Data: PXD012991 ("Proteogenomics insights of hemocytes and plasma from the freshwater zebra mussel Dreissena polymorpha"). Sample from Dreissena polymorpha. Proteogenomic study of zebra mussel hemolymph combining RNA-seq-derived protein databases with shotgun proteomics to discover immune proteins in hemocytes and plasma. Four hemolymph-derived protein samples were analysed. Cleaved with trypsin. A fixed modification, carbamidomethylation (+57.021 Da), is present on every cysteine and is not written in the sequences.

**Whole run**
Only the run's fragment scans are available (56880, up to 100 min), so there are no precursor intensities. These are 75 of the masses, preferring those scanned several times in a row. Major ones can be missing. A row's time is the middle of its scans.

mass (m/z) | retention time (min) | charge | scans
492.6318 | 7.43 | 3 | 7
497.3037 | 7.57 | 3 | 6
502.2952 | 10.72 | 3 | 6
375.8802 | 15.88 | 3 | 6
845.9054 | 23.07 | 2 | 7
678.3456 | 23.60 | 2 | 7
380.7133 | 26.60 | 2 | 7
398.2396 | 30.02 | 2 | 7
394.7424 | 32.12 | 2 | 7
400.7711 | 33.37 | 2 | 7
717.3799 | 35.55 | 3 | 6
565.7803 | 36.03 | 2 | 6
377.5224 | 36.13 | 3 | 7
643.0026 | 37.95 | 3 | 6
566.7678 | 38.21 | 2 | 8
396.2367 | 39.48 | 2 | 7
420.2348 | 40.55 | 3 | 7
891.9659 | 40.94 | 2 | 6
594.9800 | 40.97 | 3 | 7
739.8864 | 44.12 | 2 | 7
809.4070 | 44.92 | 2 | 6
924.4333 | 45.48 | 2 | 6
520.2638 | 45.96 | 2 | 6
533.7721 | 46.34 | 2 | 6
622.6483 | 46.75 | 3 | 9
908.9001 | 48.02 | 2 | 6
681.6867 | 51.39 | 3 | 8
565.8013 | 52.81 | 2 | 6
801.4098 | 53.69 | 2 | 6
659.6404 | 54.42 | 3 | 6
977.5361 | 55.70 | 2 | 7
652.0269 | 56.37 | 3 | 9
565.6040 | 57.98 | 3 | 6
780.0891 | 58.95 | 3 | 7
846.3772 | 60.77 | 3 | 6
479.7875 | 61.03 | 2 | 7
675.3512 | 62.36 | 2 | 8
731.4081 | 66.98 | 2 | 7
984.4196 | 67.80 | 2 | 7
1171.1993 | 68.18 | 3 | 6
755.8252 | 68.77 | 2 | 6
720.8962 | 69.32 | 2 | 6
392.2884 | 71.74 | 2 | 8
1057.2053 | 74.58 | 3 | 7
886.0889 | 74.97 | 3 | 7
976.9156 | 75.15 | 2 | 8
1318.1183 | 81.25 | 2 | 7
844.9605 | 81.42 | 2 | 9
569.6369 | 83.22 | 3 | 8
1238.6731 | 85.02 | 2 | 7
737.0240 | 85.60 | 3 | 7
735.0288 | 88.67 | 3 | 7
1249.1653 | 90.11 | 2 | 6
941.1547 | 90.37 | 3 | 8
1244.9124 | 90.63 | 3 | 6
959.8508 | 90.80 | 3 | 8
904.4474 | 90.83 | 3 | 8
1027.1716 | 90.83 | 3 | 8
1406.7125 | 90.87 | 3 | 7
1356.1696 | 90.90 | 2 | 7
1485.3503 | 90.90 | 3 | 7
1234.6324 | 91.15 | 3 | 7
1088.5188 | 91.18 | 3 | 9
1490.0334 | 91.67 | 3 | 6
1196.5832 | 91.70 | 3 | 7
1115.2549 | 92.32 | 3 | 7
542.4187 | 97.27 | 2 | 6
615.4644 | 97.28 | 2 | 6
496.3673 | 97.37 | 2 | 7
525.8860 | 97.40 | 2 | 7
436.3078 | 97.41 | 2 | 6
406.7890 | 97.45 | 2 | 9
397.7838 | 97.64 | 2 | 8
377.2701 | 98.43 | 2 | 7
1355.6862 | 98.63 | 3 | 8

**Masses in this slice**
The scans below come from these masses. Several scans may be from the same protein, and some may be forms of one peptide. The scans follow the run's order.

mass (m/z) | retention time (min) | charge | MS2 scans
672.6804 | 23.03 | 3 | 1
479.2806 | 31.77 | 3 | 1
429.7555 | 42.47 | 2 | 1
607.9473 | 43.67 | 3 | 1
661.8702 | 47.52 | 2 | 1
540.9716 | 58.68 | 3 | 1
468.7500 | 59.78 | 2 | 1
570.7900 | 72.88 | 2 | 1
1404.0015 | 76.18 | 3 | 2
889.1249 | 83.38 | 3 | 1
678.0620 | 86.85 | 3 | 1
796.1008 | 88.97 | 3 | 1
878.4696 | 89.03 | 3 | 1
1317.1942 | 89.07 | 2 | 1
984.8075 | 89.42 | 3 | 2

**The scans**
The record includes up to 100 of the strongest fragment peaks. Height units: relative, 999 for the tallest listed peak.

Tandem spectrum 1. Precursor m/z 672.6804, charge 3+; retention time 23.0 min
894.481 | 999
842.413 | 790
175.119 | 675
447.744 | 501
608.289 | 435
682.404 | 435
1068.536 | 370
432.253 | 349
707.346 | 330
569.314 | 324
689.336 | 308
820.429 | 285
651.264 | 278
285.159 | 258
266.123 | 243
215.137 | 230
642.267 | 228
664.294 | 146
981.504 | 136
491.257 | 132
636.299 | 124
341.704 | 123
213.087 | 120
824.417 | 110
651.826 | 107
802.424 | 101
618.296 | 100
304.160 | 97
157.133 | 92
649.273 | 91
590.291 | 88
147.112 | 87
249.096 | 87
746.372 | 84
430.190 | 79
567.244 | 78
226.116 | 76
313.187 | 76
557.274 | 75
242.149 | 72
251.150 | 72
Interpreted peaks: y1 at 175.119; y2 at 304.160; y3 at 432.253; y4 at 569.314; y4^2 at 285.159; y5 at 682.404; y5^2 at 341.704; y7 at 894.481; y7^2 at 447.744; y8 at 981.504; y8^2 at 491.257; y9 at 1068.536; b5 at 636.299; b6 at 707.346; b7 at 820.429; y10-NH3^2 at 590.291; y13-NH3^2 at 746.372; b5-H2O at 618.296; b6-H2O at 689.336; b7-H2O at 802.424; a2 at 215.137; internal-PD at 213.087; internal-LQ at 242.149; internal-LH at 251.150; internal-QH at 266.123; internal-QAL at 313.187
Likeliest peptide: ELQHQALQSSPDLHKER (0.99)
Source protein: Nck-associated protein 1 (DPMN_007431, A0A9D4MXC6)

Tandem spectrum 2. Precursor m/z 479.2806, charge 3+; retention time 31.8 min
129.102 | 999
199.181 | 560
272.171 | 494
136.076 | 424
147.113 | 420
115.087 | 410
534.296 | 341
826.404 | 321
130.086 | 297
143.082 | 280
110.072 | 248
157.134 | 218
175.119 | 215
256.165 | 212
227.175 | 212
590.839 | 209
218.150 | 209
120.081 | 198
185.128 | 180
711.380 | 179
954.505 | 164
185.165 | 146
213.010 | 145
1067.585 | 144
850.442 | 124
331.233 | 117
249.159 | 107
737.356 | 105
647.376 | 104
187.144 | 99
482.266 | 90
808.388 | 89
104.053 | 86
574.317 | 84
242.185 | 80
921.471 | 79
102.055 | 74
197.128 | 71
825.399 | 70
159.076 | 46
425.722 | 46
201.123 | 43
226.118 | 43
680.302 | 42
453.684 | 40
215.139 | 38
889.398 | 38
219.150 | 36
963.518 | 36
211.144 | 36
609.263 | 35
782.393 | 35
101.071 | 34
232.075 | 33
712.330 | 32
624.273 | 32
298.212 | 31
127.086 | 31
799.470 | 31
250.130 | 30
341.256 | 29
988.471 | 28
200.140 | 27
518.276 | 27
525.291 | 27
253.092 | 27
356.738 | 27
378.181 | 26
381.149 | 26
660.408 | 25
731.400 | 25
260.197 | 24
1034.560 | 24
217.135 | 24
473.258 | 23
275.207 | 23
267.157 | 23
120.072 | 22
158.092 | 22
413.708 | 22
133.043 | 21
Interpreted peaks: y1 at 147.113; y2 at 218.150; y3 at 331.233; y5 at 574.317; y6 at 711.380; y7 at 826.404; y7^2 at 413.708; y8 at 954.505; y9 at 1067.585; y9^2 at 534.296; y10^2 at 590.839; y11^2 at 647.376; b2 at 143.082; b3 at 256.165; y1-H2O at 129.102; y1-NH3 at 130.086; y2-H2O at 200.140; y2-NH3 at 201.123; y7-H2O at 808.388; y9-H2O^2 at 525.291; a2 at 115.087; internal-ALI at 298.212; internal-DHQ at 381.149; Q immonium at 101.071; H immonium at 110.072
Likeliest peptide: AALILKDHQDLAK (0.99)
Source protein: Nck-associated protein 1 (DPMN_007431, A0A9D4MXC6)

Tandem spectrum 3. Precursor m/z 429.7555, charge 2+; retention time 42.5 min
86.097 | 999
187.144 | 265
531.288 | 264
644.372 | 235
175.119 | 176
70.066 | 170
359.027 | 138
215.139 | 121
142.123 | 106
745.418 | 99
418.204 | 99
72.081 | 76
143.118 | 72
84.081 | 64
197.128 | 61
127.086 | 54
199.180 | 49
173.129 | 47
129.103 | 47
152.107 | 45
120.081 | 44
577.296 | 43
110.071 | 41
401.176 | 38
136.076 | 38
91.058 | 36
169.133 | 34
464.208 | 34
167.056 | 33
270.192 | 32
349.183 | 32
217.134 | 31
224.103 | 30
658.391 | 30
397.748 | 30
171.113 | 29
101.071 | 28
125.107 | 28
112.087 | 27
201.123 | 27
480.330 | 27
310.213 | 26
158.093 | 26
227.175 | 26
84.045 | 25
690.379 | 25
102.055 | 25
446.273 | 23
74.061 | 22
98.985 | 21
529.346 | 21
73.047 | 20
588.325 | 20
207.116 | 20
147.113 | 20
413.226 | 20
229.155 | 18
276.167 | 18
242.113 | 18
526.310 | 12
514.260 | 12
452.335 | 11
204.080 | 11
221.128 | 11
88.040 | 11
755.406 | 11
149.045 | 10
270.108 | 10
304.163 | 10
Interpreted peaks: y1 at 175.119; y2 at 304.163; y3 at 418.204; y4 at 531.288; y5 at 644.372; y6 at 745.418; b2 at 215.139; y1-NH3 at 158.093; y3-NH3 at 401.176; y4-NH3 at 514.260; b2-H2O at 197.128; b3-H2O at 310.213; a2 at 187.144; internal-IL-CO at 199.180; internal-IL at 227.175; T immonium at 74.061; E-H2O immonium at 84.045; L/I immonium at 86.097; E immonium at 102.055; R-NH3 immonium at 112.087
Likeliest peptide: LTILNER (0.99)
Source protein: Nck-associated protein 1 (DPMN_007431, A0A9D4MXC6)

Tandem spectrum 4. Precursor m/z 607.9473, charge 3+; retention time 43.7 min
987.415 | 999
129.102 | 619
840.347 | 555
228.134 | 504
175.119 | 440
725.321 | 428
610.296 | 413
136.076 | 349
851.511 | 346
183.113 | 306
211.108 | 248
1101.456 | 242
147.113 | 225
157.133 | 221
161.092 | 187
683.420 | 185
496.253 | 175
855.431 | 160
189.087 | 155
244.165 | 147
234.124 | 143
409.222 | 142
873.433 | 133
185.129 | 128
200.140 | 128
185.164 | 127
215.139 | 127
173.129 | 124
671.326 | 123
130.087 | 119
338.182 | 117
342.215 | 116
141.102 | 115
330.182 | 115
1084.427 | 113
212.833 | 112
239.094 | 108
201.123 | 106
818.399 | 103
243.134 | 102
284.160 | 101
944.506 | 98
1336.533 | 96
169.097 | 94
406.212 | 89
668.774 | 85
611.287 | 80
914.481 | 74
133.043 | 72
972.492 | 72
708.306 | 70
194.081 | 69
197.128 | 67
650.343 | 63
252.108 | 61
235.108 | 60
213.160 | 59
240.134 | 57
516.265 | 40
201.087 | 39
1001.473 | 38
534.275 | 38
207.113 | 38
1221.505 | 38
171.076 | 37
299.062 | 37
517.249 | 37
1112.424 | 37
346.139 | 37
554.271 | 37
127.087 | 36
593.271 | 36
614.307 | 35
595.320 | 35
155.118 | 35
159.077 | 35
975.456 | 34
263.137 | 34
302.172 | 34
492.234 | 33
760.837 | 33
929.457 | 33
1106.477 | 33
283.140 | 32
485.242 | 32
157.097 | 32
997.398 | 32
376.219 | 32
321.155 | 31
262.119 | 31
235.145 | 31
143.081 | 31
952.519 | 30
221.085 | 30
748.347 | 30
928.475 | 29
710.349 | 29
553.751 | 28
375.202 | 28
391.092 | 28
Interpreted peaks: y1 at 147.113; y3 at 406.212; y4 at 534.275; y5 at 671.326; y6 at 818.399; y8 at 1106.477; y8^2 at 553.751; y9 at 1221.505; y10 at 1336.533; y10^2 at 668.774; y11^2 at 725.321; y12^2 at 760.837; b2 at 189.087; b3 at 302.172; y1-H2O at 129.102; y1-NH3 at 130.087; y4-NH3 at 517.249; b2-H2O at 171.076; b3-H2O at 284.160; b9-NH3 at 987.415; a2 at 161.092; internal-DDC at 391.092; C(cam) immonium at 133.043
Likeliest peptide: TSIAIDDCQFHQCVK (0.99)
Source protein: MHD domain-containing protein (DPMN_120221, A0A9D4GK08)
Apparently also in the isolation window: LNFDDNSAYR [z=2] - y1 at 175.119; b2 at 228.134; y2 at 338.182; b3 at 375.202; y3 at 409.222; y4 at 496.253; y5 at 610.296; y7 at 840.347; y9 at 1101.456

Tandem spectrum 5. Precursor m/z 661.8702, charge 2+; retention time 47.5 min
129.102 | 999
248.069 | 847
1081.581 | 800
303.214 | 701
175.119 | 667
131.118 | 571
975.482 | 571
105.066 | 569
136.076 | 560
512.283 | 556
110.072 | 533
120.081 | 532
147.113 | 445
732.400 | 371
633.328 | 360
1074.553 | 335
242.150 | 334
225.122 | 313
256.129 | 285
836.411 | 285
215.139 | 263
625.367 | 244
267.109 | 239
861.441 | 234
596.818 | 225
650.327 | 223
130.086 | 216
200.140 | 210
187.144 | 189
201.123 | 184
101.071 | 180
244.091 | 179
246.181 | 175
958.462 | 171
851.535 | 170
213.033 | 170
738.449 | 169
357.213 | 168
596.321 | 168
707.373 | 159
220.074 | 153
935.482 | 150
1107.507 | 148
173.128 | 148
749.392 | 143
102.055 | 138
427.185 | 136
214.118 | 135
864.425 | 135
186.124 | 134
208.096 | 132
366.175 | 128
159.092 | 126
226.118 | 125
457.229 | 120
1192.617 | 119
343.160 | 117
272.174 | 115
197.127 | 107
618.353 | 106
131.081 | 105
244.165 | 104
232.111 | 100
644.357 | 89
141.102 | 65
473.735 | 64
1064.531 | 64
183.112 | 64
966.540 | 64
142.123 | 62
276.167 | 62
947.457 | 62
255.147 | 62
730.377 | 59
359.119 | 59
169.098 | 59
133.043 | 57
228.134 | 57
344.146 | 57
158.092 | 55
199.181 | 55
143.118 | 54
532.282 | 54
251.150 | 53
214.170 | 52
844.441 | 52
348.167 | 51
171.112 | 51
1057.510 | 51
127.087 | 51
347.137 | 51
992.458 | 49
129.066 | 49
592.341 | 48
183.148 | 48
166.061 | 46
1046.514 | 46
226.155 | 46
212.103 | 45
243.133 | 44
Interpreted peaks: none
Likeliest peptide: no peptide assigned

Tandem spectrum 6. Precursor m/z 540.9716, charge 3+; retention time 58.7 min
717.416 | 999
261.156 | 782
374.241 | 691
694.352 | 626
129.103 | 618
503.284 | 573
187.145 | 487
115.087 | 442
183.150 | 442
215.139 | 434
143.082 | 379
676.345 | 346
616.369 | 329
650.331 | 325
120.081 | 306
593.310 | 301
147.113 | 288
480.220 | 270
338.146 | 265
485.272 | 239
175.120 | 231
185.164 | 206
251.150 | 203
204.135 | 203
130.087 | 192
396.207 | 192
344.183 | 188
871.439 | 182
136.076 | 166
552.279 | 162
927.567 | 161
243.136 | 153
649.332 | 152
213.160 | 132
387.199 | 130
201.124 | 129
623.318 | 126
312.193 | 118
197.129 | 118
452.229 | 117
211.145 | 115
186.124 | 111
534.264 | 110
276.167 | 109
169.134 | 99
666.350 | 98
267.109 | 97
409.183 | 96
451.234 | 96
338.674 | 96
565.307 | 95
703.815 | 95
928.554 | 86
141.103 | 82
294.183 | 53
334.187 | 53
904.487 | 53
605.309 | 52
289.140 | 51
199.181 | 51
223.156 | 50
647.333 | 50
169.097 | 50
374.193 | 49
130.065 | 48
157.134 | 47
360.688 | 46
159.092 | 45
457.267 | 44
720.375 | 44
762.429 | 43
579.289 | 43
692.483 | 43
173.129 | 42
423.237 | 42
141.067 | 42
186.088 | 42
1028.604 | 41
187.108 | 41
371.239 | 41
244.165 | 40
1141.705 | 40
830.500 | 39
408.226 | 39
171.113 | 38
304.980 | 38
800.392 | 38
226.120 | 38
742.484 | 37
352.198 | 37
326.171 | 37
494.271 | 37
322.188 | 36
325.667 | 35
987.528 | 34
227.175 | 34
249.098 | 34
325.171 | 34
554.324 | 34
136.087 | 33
Interpreted peaks: y1 at 147.113; y2 at 204.135; y3 at 261.156; y4 at 374.241; y5 at 503.284; y6 at 616.369; y7 at 717.416; y8 at 830.500; y10 at 1028.604; b2 at 143.082; b5 at 480.220; b6 at 593.310; b7 at 694.352; b8^2 at 396.207; b9 at 904.487; y1-H2O at 129.103; y1-NH3 at 130.087; y2-NH3 at 187.108; y5-H2O at 485.272; b7-H2O at 676.345; b7-H2O^2 at 338.674; b8-H2O^2 at 387.199; b10-H2O at 987.528; b10-H2O^2 at 494.271; a2 at 115.087; a3 at 186.124; a5 at 452.229; a6 at 565.307; internal-LG at 171.113; internal-PI-CO at 183.150; internal-LT-CO at 187.145; internal-LT-H2O at 197.129; internal-PI at 211.145; internal-LT at 215.139; internal-HL-CO at 223.156; internal-LE at 243.136; internal-EH-H2O at 249.098; internal-HL at 251.150; internal-EH at 267.109; internal-LTP-H2O at 294.183; internal-LTP at 312.193; internal-TLE-H2O at 326.171; internal-HLT-H2O at 334.187; internal-AEH at 338.146; internal-TLE at 344.183; internal-HLT at 352.198; internal-AAEH at 409.183; internal-AEHL at 451.234; internal-ITLE at 457.267; internal-PITLE at 554.324
Likeliest peptide: AAAEHLTPITLELGGK (0.99)
Source protein: Aldehyde dehydrogenase (DPMN_134845, A0A9D4G2T0)

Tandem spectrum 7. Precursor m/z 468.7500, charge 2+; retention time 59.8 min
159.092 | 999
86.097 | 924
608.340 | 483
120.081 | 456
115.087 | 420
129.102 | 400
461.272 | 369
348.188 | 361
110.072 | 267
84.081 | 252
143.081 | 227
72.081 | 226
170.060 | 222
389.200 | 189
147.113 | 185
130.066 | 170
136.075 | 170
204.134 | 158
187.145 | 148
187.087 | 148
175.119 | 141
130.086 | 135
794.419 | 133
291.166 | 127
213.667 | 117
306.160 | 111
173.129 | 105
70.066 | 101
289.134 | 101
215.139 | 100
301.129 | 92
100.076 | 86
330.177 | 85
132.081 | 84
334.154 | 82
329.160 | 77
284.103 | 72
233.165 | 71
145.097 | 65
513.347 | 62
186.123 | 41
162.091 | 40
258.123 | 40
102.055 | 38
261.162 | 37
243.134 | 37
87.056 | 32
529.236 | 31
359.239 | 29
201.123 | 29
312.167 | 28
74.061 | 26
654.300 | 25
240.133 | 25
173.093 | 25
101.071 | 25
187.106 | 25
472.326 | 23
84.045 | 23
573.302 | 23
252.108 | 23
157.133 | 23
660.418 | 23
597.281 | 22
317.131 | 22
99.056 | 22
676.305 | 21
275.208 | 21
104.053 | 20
Interpreted peaks: y1 at 147.113; y2 at 204.134; y3 at 291.166; y4 at 348.188; y5 at 461.272; y6 at 608.340; y7 at 794.419; b2 at 143.081; b3 at 329.160; y1-H2O at 129.102; y1-NH3 at 130.086; y2-H2O at 186.123; y2-NH3 at 187.106; y4-H2O at 330.177; y7-NH3^2 at 389.200; a2 at 115.087; internal-FL-CO at 233.165; internal-AW at 258.123; internal-FL at 261.162; internal-WF-CO at 306.160; internal-WF at 334.154; K-NH3 immonium at 84.081; L/I immonium at 86.097; F immonium at 120.081; W immonium at 159.092
Likeliest peptide: AAWFLGSGK (0.99)
Source protein: Aldehyde dehydrogenase (DPMN_134845, A0A9D4G2T0)

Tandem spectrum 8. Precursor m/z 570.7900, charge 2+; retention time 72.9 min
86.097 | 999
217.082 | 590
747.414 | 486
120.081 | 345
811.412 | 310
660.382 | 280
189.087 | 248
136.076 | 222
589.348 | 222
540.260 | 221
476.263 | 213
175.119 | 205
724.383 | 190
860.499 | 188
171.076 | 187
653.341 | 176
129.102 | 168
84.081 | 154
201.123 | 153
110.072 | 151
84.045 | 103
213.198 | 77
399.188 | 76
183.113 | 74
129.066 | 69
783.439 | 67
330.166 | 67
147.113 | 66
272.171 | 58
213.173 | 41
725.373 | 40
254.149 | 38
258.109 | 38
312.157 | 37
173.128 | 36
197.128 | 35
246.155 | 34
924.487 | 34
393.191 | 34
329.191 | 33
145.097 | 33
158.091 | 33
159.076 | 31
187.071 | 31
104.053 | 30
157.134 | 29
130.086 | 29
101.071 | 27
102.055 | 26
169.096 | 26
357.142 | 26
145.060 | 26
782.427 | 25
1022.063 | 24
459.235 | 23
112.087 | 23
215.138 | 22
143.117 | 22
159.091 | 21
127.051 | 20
Interpreted peaks: y1 at 175.119; y2 at 246.155; y3 at 393.191; y4 at 540.260; y5 at 653.341; y6 at 724.383; y7 at 811.412; y8 at 924.487; b2 at 217.082; b3 at 330.166; y1-NH3 at 158.091; y3-CH4SO at 329.191; y4-CH4SO at 476.263; y5-CH4SO at 589.348; y6-CH4SO at 660.382; y7-CH4SO at 747.414; y8-CH4SO at 860.499; b3-H2O at 312.157; b4-H2O at 399.188; a2 at 189.087; internal-SA at 159.076; internal-LS-CO at 173.128; internal-LS-H2O at 183.113; internal-LS at 201.123; L/I immonium at 86.097; M immonium at 104.053; R-NH3 immonium at 112.087; F immonium at 120.081
Likeliest peptide: TDLSALFM[+15.9949]AR (0.99)
Source protein: Gelsolin-like domain-containing protein (DPMN_047657, A0A9D4D986)

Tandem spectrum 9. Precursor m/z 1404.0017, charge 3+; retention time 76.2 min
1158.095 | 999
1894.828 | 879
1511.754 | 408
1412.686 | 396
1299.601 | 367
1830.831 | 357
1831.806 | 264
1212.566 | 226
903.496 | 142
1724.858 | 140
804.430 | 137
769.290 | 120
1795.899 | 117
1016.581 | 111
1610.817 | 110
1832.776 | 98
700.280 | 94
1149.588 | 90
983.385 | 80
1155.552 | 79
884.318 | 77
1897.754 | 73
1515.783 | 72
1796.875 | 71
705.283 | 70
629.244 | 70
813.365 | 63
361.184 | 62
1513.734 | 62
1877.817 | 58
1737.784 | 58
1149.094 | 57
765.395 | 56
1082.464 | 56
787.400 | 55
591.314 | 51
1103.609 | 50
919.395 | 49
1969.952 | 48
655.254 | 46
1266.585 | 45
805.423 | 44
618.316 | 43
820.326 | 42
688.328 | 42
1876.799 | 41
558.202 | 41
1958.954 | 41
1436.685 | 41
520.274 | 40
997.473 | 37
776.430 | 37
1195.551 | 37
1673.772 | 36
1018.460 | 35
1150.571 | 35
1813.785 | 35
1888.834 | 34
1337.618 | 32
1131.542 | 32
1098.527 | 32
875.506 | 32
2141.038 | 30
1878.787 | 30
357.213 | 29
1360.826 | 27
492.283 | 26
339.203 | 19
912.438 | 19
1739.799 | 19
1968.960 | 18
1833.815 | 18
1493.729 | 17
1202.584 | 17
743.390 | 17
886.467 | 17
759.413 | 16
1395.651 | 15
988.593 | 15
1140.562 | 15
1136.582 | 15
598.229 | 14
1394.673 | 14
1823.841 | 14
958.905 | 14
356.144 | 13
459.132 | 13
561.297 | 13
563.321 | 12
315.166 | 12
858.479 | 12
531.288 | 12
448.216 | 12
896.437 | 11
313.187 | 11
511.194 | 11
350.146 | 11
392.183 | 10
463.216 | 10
Interpreted peaks: none
Likeliest peptide: none found

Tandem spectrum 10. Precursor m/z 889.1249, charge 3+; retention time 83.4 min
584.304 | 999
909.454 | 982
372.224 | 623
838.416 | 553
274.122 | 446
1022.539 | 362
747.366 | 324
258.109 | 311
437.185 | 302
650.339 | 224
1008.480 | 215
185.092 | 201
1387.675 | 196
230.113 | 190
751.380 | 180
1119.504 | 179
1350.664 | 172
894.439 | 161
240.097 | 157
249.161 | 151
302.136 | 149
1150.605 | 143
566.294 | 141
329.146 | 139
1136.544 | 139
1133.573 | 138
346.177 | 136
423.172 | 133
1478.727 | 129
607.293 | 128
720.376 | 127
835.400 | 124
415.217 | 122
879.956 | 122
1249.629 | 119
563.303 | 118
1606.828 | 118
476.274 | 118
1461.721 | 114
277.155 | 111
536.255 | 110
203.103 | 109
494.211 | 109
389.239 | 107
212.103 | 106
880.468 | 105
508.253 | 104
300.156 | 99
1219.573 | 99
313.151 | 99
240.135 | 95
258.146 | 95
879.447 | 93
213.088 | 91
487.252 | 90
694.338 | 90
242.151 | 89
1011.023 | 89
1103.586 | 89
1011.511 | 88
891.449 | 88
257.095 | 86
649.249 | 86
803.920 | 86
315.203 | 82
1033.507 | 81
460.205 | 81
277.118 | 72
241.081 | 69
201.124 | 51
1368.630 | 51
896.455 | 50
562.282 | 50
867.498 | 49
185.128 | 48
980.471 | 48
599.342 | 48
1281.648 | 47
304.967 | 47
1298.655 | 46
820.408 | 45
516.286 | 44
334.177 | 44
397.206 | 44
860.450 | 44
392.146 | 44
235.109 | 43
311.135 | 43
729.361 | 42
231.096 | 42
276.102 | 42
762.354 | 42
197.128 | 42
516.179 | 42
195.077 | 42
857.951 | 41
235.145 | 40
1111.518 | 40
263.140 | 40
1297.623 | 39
Interpreted peaks: y3 at 315.203; y4 at 372.224; y5 at 487.252; y6 at 584.304; y7 at 747.366; y8 at 894.439; y9 at 1008.480; y10 at 1136.544; y11 at 1249.629; y12 at 1350.664; y13 at 1478.727; y14 at 1606.828; y14^2 at 803.920; y15^2 at 860.450; y18^2 at 1011.023; b2 at 203.103; b4 at 460.205; y2-NH3 at 201.124; y6-H2O at 566.294; y7-H2O at 729.361; y10-NH3 at 1119.504; y13-NH3 at 1461.721; b2-H2O at 185.092; b3-H2O at 313.151; internal-TEA at 302.136; internal-QEA-H2O at 311.135; internal-QEA at 329.146; internal-EALT at 415.217
Likeliest peptide: TTQEALTEAIKQTLQNFYPDGPAK selected as M+1 (0.99)
Source protein: Aldehyde dehydrogenase (DPMN_134845, A0A9D4G2T0)

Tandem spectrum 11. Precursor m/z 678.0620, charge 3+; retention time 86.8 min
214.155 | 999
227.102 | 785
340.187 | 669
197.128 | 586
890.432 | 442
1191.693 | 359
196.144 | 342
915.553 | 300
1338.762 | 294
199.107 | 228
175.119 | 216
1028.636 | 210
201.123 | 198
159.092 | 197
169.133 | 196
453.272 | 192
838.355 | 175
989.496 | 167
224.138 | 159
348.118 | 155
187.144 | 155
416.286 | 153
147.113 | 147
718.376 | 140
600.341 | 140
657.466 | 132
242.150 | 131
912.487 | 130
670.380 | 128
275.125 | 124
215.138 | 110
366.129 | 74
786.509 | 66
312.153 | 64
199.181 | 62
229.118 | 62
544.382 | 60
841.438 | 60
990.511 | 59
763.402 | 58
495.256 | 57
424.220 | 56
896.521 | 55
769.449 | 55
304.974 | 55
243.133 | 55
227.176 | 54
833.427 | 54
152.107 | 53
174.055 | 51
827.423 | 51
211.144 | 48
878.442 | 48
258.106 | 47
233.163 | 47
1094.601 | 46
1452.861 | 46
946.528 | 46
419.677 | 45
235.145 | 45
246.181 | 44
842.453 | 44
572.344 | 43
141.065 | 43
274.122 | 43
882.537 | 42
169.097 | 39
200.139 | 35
Interpreted peaks: y1 at 147.113; y2 at 246.181; y4 at 416.286; y5 at 544.382; y6 at 657.466; y7 at 786.509; y8 at 915.553; y9 at 1028.636; y10 at 1191.693; y11 at 1338.762; b2 at 242.150; b2-H2O at 224.138; a2 at 214.155; internal-IPE at 340.187; internal-IPEL at 453.272; internal-PELLF at 600.341; internal-PELLFY at 763.402
Likeliest peptide: QIPELLFYIEELKGIVK (0.99)
Source protein: Nck-associated protein 1 (DPMN_007431, A0A9D4MXC6)

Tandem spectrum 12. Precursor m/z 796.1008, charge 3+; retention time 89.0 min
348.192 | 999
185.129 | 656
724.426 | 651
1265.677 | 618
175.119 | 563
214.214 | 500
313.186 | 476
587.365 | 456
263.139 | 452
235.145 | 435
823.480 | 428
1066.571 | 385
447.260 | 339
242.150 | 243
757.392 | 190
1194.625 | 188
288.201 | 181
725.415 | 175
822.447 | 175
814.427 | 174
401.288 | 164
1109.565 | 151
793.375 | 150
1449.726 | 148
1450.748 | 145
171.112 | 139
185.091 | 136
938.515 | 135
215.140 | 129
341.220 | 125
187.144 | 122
Interpreted peaks: y1 at 175.119; y2 at 288.201; y3 at 401.288; y4 at 587.365; y5 at 724.426; y8 at 1066.571; y9 at 1194.625; y10 at 1265.677; b2 at 185.129; b3 at 348.192; b4 at 447.260; internal-LT-CO at 187.144; internal-LT at 215.140; internal-YV-CO at 235.145; internal-LQ at 242.150; internal-YV at 263.139; internal-LQA at 313.186; internal-VLQ at 341.220
Likeliest peptide: ALYVLQALTM[+15.9949]AQNEVHWLLR selected as M+1 (0.99)
Source protein: Nck-associated protein 1 (DPMN_007431, A0A9D4MXC6)

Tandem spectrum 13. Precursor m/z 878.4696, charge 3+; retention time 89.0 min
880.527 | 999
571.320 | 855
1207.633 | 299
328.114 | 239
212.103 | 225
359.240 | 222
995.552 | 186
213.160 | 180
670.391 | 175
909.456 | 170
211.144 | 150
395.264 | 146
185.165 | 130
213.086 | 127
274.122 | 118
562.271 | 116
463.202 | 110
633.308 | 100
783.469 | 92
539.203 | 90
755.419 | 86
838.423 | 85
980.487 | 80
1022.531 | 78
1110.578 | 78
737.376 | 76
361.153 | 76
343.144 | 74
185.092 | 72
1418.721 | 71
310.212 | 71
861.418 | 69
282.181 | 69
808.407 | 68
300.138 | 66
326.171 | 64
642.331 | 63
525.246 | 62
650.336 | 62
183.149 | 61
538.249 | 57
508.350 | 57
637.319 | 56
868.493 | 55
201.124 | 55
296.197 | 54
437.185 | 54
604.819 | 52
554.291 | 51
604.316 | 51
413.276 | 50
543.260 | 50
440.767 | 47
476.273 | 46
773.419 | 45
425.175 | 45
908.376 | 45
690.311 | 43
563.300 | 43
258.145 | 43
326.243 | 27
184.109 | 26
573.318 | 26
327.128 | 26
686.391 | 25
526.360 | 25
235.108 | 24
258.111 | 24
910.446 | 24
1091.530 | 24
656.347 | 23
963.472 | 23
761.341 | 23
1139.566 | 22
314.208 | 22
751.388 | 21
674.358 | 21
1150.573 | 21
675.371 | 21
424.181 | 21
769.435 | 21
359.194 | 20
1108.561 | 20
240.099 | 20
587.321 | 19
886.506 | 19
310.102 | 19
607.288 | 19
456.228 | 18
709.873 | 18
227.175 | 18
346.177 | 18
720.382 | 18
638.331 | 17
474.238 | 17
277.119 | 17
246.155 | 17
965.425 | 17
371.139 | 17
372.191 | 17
Interpreted peaks: y2 at 246.155; y3 at 359.240; y5 at 571.320; y6 at 670.391; y7 at 783.469; y8 at 880.527; y8^2 at 440.767; y9 at 995.552; y10 at 1110.578; y11 at 1207.633; y11^2 at 604.316; y13 at 1418.721; y13^2 at 709.873; b2 at 213.160; b3 at 326.243; b4 at 413.276; b5 at 526.360; b6 at 686.391; b7 at 773.419; b8 at 886.506; y5-NH3 at 554.291; b4-H2O at 395.264; b5-H2O at 508.350; b7-H2O at 755.419; b8-H2O at 868.493; a2 at 185.165; internal-PL-CO at 183.149; internal-PN-CO at 184.109; internal-DP-CO at 185.092; internal-LS at 201.124; internal-PL at 211.144; internal-PN at 212.103; internal-DP at 213.086; internal-LL at 227.175; internal-LLS-H2O at 296.197; internal-PLV at 310.212; internal-LLS at 314.208; internal-DPL at 326.171; internal-DPN at 327.128; internal-PDD at 328.114; internal-SIC-H2O at 343.144; internal-SIC at 361.153; internal-DPNP at 424.181; internal-LSIC at 474.238; internal-PDDPL at 538.249; internal-PDDPLV at 637.319; y11^2+i at 604.819
Likeliest peptide: VLLSICSLLTDPNPDDPLVPDIAR (0.99)
Source protein: E2 ubiquitin-conjugating enzyme (DPMN_034330, A0A9D4M9Z0)
Apparently also in the isolation window: LCYVALDFDQEMQIASTSSSLEK [z=3] - b2 at 274.122; b3 at 437.185; y4 at 476.273; y5 at 563.300; b5 at 607.288; y6 at 650.336; y7 at 751.388; y9 at 909.456; y10 at 1022.531

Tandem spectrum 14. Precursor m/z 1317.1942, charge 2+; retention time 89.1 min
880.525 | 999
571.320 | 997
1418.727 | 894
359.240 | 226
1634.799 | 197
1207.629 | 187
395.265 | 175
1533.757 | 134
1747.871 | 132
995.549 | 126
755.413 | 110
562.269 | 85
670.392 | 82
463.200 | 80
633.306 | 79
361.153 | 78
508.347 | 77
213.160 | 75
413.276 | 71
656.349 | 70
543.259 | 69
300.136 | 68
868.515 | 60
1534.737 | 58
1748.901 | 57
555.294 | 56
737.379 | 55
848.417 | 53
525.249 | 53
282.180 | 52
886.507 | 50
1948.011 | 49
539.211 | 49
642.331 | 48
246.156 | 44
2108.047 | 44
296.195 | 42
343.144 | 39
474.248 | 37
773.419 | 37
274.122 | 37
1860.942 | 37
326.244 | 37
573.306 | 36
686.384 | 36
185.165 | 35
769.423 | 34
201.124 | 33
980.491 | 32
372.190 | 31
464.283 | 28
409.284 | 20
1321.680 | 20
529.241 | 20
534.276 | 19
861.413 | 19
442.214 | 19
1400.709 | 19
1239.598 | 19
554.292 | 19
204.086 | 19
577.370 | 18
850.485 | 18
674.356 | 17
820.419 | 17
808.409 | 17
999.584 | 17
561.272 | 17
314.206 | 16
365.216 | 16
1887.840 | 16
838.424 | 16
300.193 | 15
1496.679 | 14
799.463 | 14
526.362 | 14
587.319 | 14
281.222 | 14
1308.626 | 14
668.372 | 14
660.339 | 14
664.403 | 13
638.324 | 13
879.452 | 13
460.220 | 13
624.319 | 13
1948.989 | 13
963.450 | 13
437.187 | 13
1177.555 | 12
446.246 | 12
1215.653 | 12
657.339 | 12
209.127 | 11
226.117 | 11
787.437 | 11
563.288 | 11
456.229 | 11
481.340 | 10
Same neutral mass as scan 13, at another charge and at about the same time. Shared peaks include that scan's y2, y3, y5, y6, y8, y9, y11 and y13.
Interpreted peaks: y2 at 246.156; y3 at 359.240; y5 at 571.320; y6 at 670.392; y8 at 880.525; y9 at 995.549; y11 at 1207.629; y12 at 1321.680; y13 at 1418.727; y14 at 1533.757; y15 at 1634.799; y16 at 1747.871; y17 at 1860.942; y18 at 1948.011; y19 at 2108.047; b2 at 213.160; b3 at 326.244; b4 at 413.276; b5 at 526.362; b6 at 686.384; b7 at 773.419; b8 at 886.507; b9 at 999.584; b11 at 1215.653; y5-NH3 at 554.292; y13-H2O at 1400.709; b4-H2O at 395.265; b5-H2O at 508.347; b6-H2O at 668.372; b7-H2O at 755.413; a2 at 185.165; internal-LS at 201.124; internal-IC at 274.122; internal-LLS-H2O at 296.195; internal-LLS at 314.206; internal-SIC-H2O at 343.144; internal-SIC at 361.153; internal-PNPDD at 539.211
Likeliest peptide: VLLSICSLLTDPNPDDPLVPDIAR (0.99)
Source protein: E2 ubiquitin-conjugating enzyme (DPMN_034330, A0A9D4M9Z0)

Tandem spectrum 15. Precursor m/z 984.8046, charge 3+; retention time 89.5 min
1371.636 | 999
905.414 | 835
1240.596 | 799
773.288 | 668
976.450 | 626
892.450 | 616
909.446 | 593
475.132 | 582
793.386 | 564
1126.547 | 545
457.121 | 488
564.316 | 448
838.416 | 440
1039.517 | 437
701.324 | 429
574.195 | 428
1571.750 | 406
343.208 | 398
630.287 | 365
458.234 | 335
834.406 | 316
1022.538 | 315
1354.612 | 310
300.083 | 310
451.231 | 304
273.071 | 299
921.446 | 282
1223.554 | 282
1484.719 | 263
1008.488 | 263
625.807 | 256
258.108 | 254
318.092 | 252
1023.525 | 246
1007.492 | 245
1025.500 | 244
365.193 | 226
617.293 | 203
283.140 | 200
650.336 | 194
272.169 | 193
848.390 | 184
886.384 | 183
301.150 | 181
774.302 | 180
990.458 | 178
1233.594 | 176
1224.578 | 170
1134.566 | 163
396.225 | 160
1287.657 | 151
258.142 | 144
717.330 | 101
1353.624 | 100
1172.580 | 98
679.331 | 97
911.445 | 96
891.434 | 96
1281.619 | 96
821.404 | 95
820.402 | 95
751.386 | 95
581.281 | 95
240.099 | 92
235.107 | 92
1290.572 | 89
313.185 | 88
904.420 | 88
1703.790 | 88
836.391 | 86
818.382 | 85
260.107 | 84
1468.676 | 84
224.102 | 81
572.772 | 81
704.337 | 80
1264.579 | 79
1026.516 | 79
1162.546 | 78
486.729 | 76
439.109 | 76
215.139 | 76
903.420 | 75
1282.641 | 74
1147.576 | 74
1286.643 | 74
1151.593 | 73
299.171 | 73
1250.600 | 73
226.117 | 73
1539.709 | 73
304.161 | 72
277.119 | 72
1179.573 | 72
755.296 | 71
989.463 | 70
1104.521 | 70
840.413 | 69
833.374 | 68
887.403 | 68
Interpreted peaks: y2 at 304.161; y3 at 451.231; y3^2 at 226.117; y4 at 564.316; y5 at 679.331; y6 at 793.386; y7 at 892.450; y8 at 1039.517; y9 at 1126.547; y10 at 1240.596; y11 at 1371.636; y12 at 1484.719; y13 at 1571.750; y15^2 at 887.403; b3 at 365.193; b8 at 834.406; b9 at 921.446; b10 at 1008.488; b11 at 1179.573; b12 at 1250.600; b12^2 at 625.807; b14 at 1468.676; y10-NH3 at 1223.554; y11-H2O at 1353.624; y11-NH3 at 1354.612; y17-H2O^2 at 1007.492; b7-H2O at 717.330; b9-H2O at 903.420; b9-NH3 at 904.420; b10-H2O at 990.458; b11-NH3 at 1162.546; b11-H2O^2 at 581.281; b12-NH3 at 1233.594; b12-NH3^2 at 617.293; b16-NH3^2 at 848.390; b17-NH3^2 at 905.414; internal-SF at 235.107; internal-TGV at 258.142; internal-FE at 277.119
Likeliest peptide: QVHPDTGVSSK[+43.0058]AMSIMNSFVNDIFER (0.90)
Source protein: Histone H2B (DPMN_194676, A0A9D3XW91)

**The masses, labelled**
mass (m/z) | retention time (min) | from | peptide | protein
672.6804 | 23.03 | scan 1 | ELQHQALQSSPDLHKER | Nck-associated protein 1 (A0A9D4MXC6)
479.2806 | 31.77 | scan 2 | AALILKDHQDLAK | Nck-associated protein 1 (A0A9D4MXC6)
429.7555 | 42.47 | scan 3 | LTILNER | Nck-associated protein 1 (A0A9D4MXC6)
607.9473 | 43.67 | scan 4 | TSIAIDDCQFHQCVK | MHD domain-containing protein (A0A9D4GK08)
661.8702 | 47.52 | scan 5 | not assigned | -
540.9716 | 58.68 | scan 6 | AAAEHLTPITLELGGK | Aldehyde dehydrogenase (A0A9D4G2T0)
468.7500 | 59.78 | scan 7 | AAWFLGSGK | Aldehyde dehydrogenase (A0A9D4G2T0)
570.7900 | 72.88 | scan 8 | TDLSALFM[+15.9949]AR | Gelsolin-like domain-containing protein (A0A9D4D986)
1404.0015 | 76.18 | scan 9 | not assigned | -
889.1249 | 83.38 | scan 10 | TTQEALTEAIKQTLQNFYPDGPAK selected as M+1 | Aldehyde dehydrogenase (A0A9D4G2T0)
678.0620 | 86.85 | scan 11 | QIPELLFYIEELKGIVK | Nck-associated protein 1 (A0A9D4MXC6)
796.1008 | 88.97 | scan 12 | ALYVLQALTM[+15.9949]AQNEVHWLLR selected as M+1 | Nck-associated protein 1 (A0A9D4MXC6)
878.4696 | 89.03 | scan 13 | VLLSICSLLTDPNPDDPLVPDIAR | E2 ubiquitin-conjugating enzyme (A0A9D4M9Z0)
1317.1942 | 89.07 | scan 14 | VLLSICSLLTDPNPDDPLVPDIAR | E2 ubiquitin-conjugating enzyme (A0A9D4M9Z0)
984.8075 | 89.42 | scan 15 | QVHPDTGVSSK[+43.0058]AMSIMNSFVNDIFER | Histone H2B (A0A9D3XW91)

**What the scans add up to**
- Scans 1, 2, 3, 11 and 12: 5 peptides of Nck-associated protein 1 (DPMN_007431, A0A9D4MXC6). These scans cover residues 16-22, 324-340, 366-385, 408-424 and 517-529 of its 602 residues.
- Scans 6, 7 and 10: 3 peptides of Aldehyde dehydrogenase (DPMN_134845, A0A9D4G2T0). These scans cover residues 199-214, 255-278 and 458-466 of its 474 residues.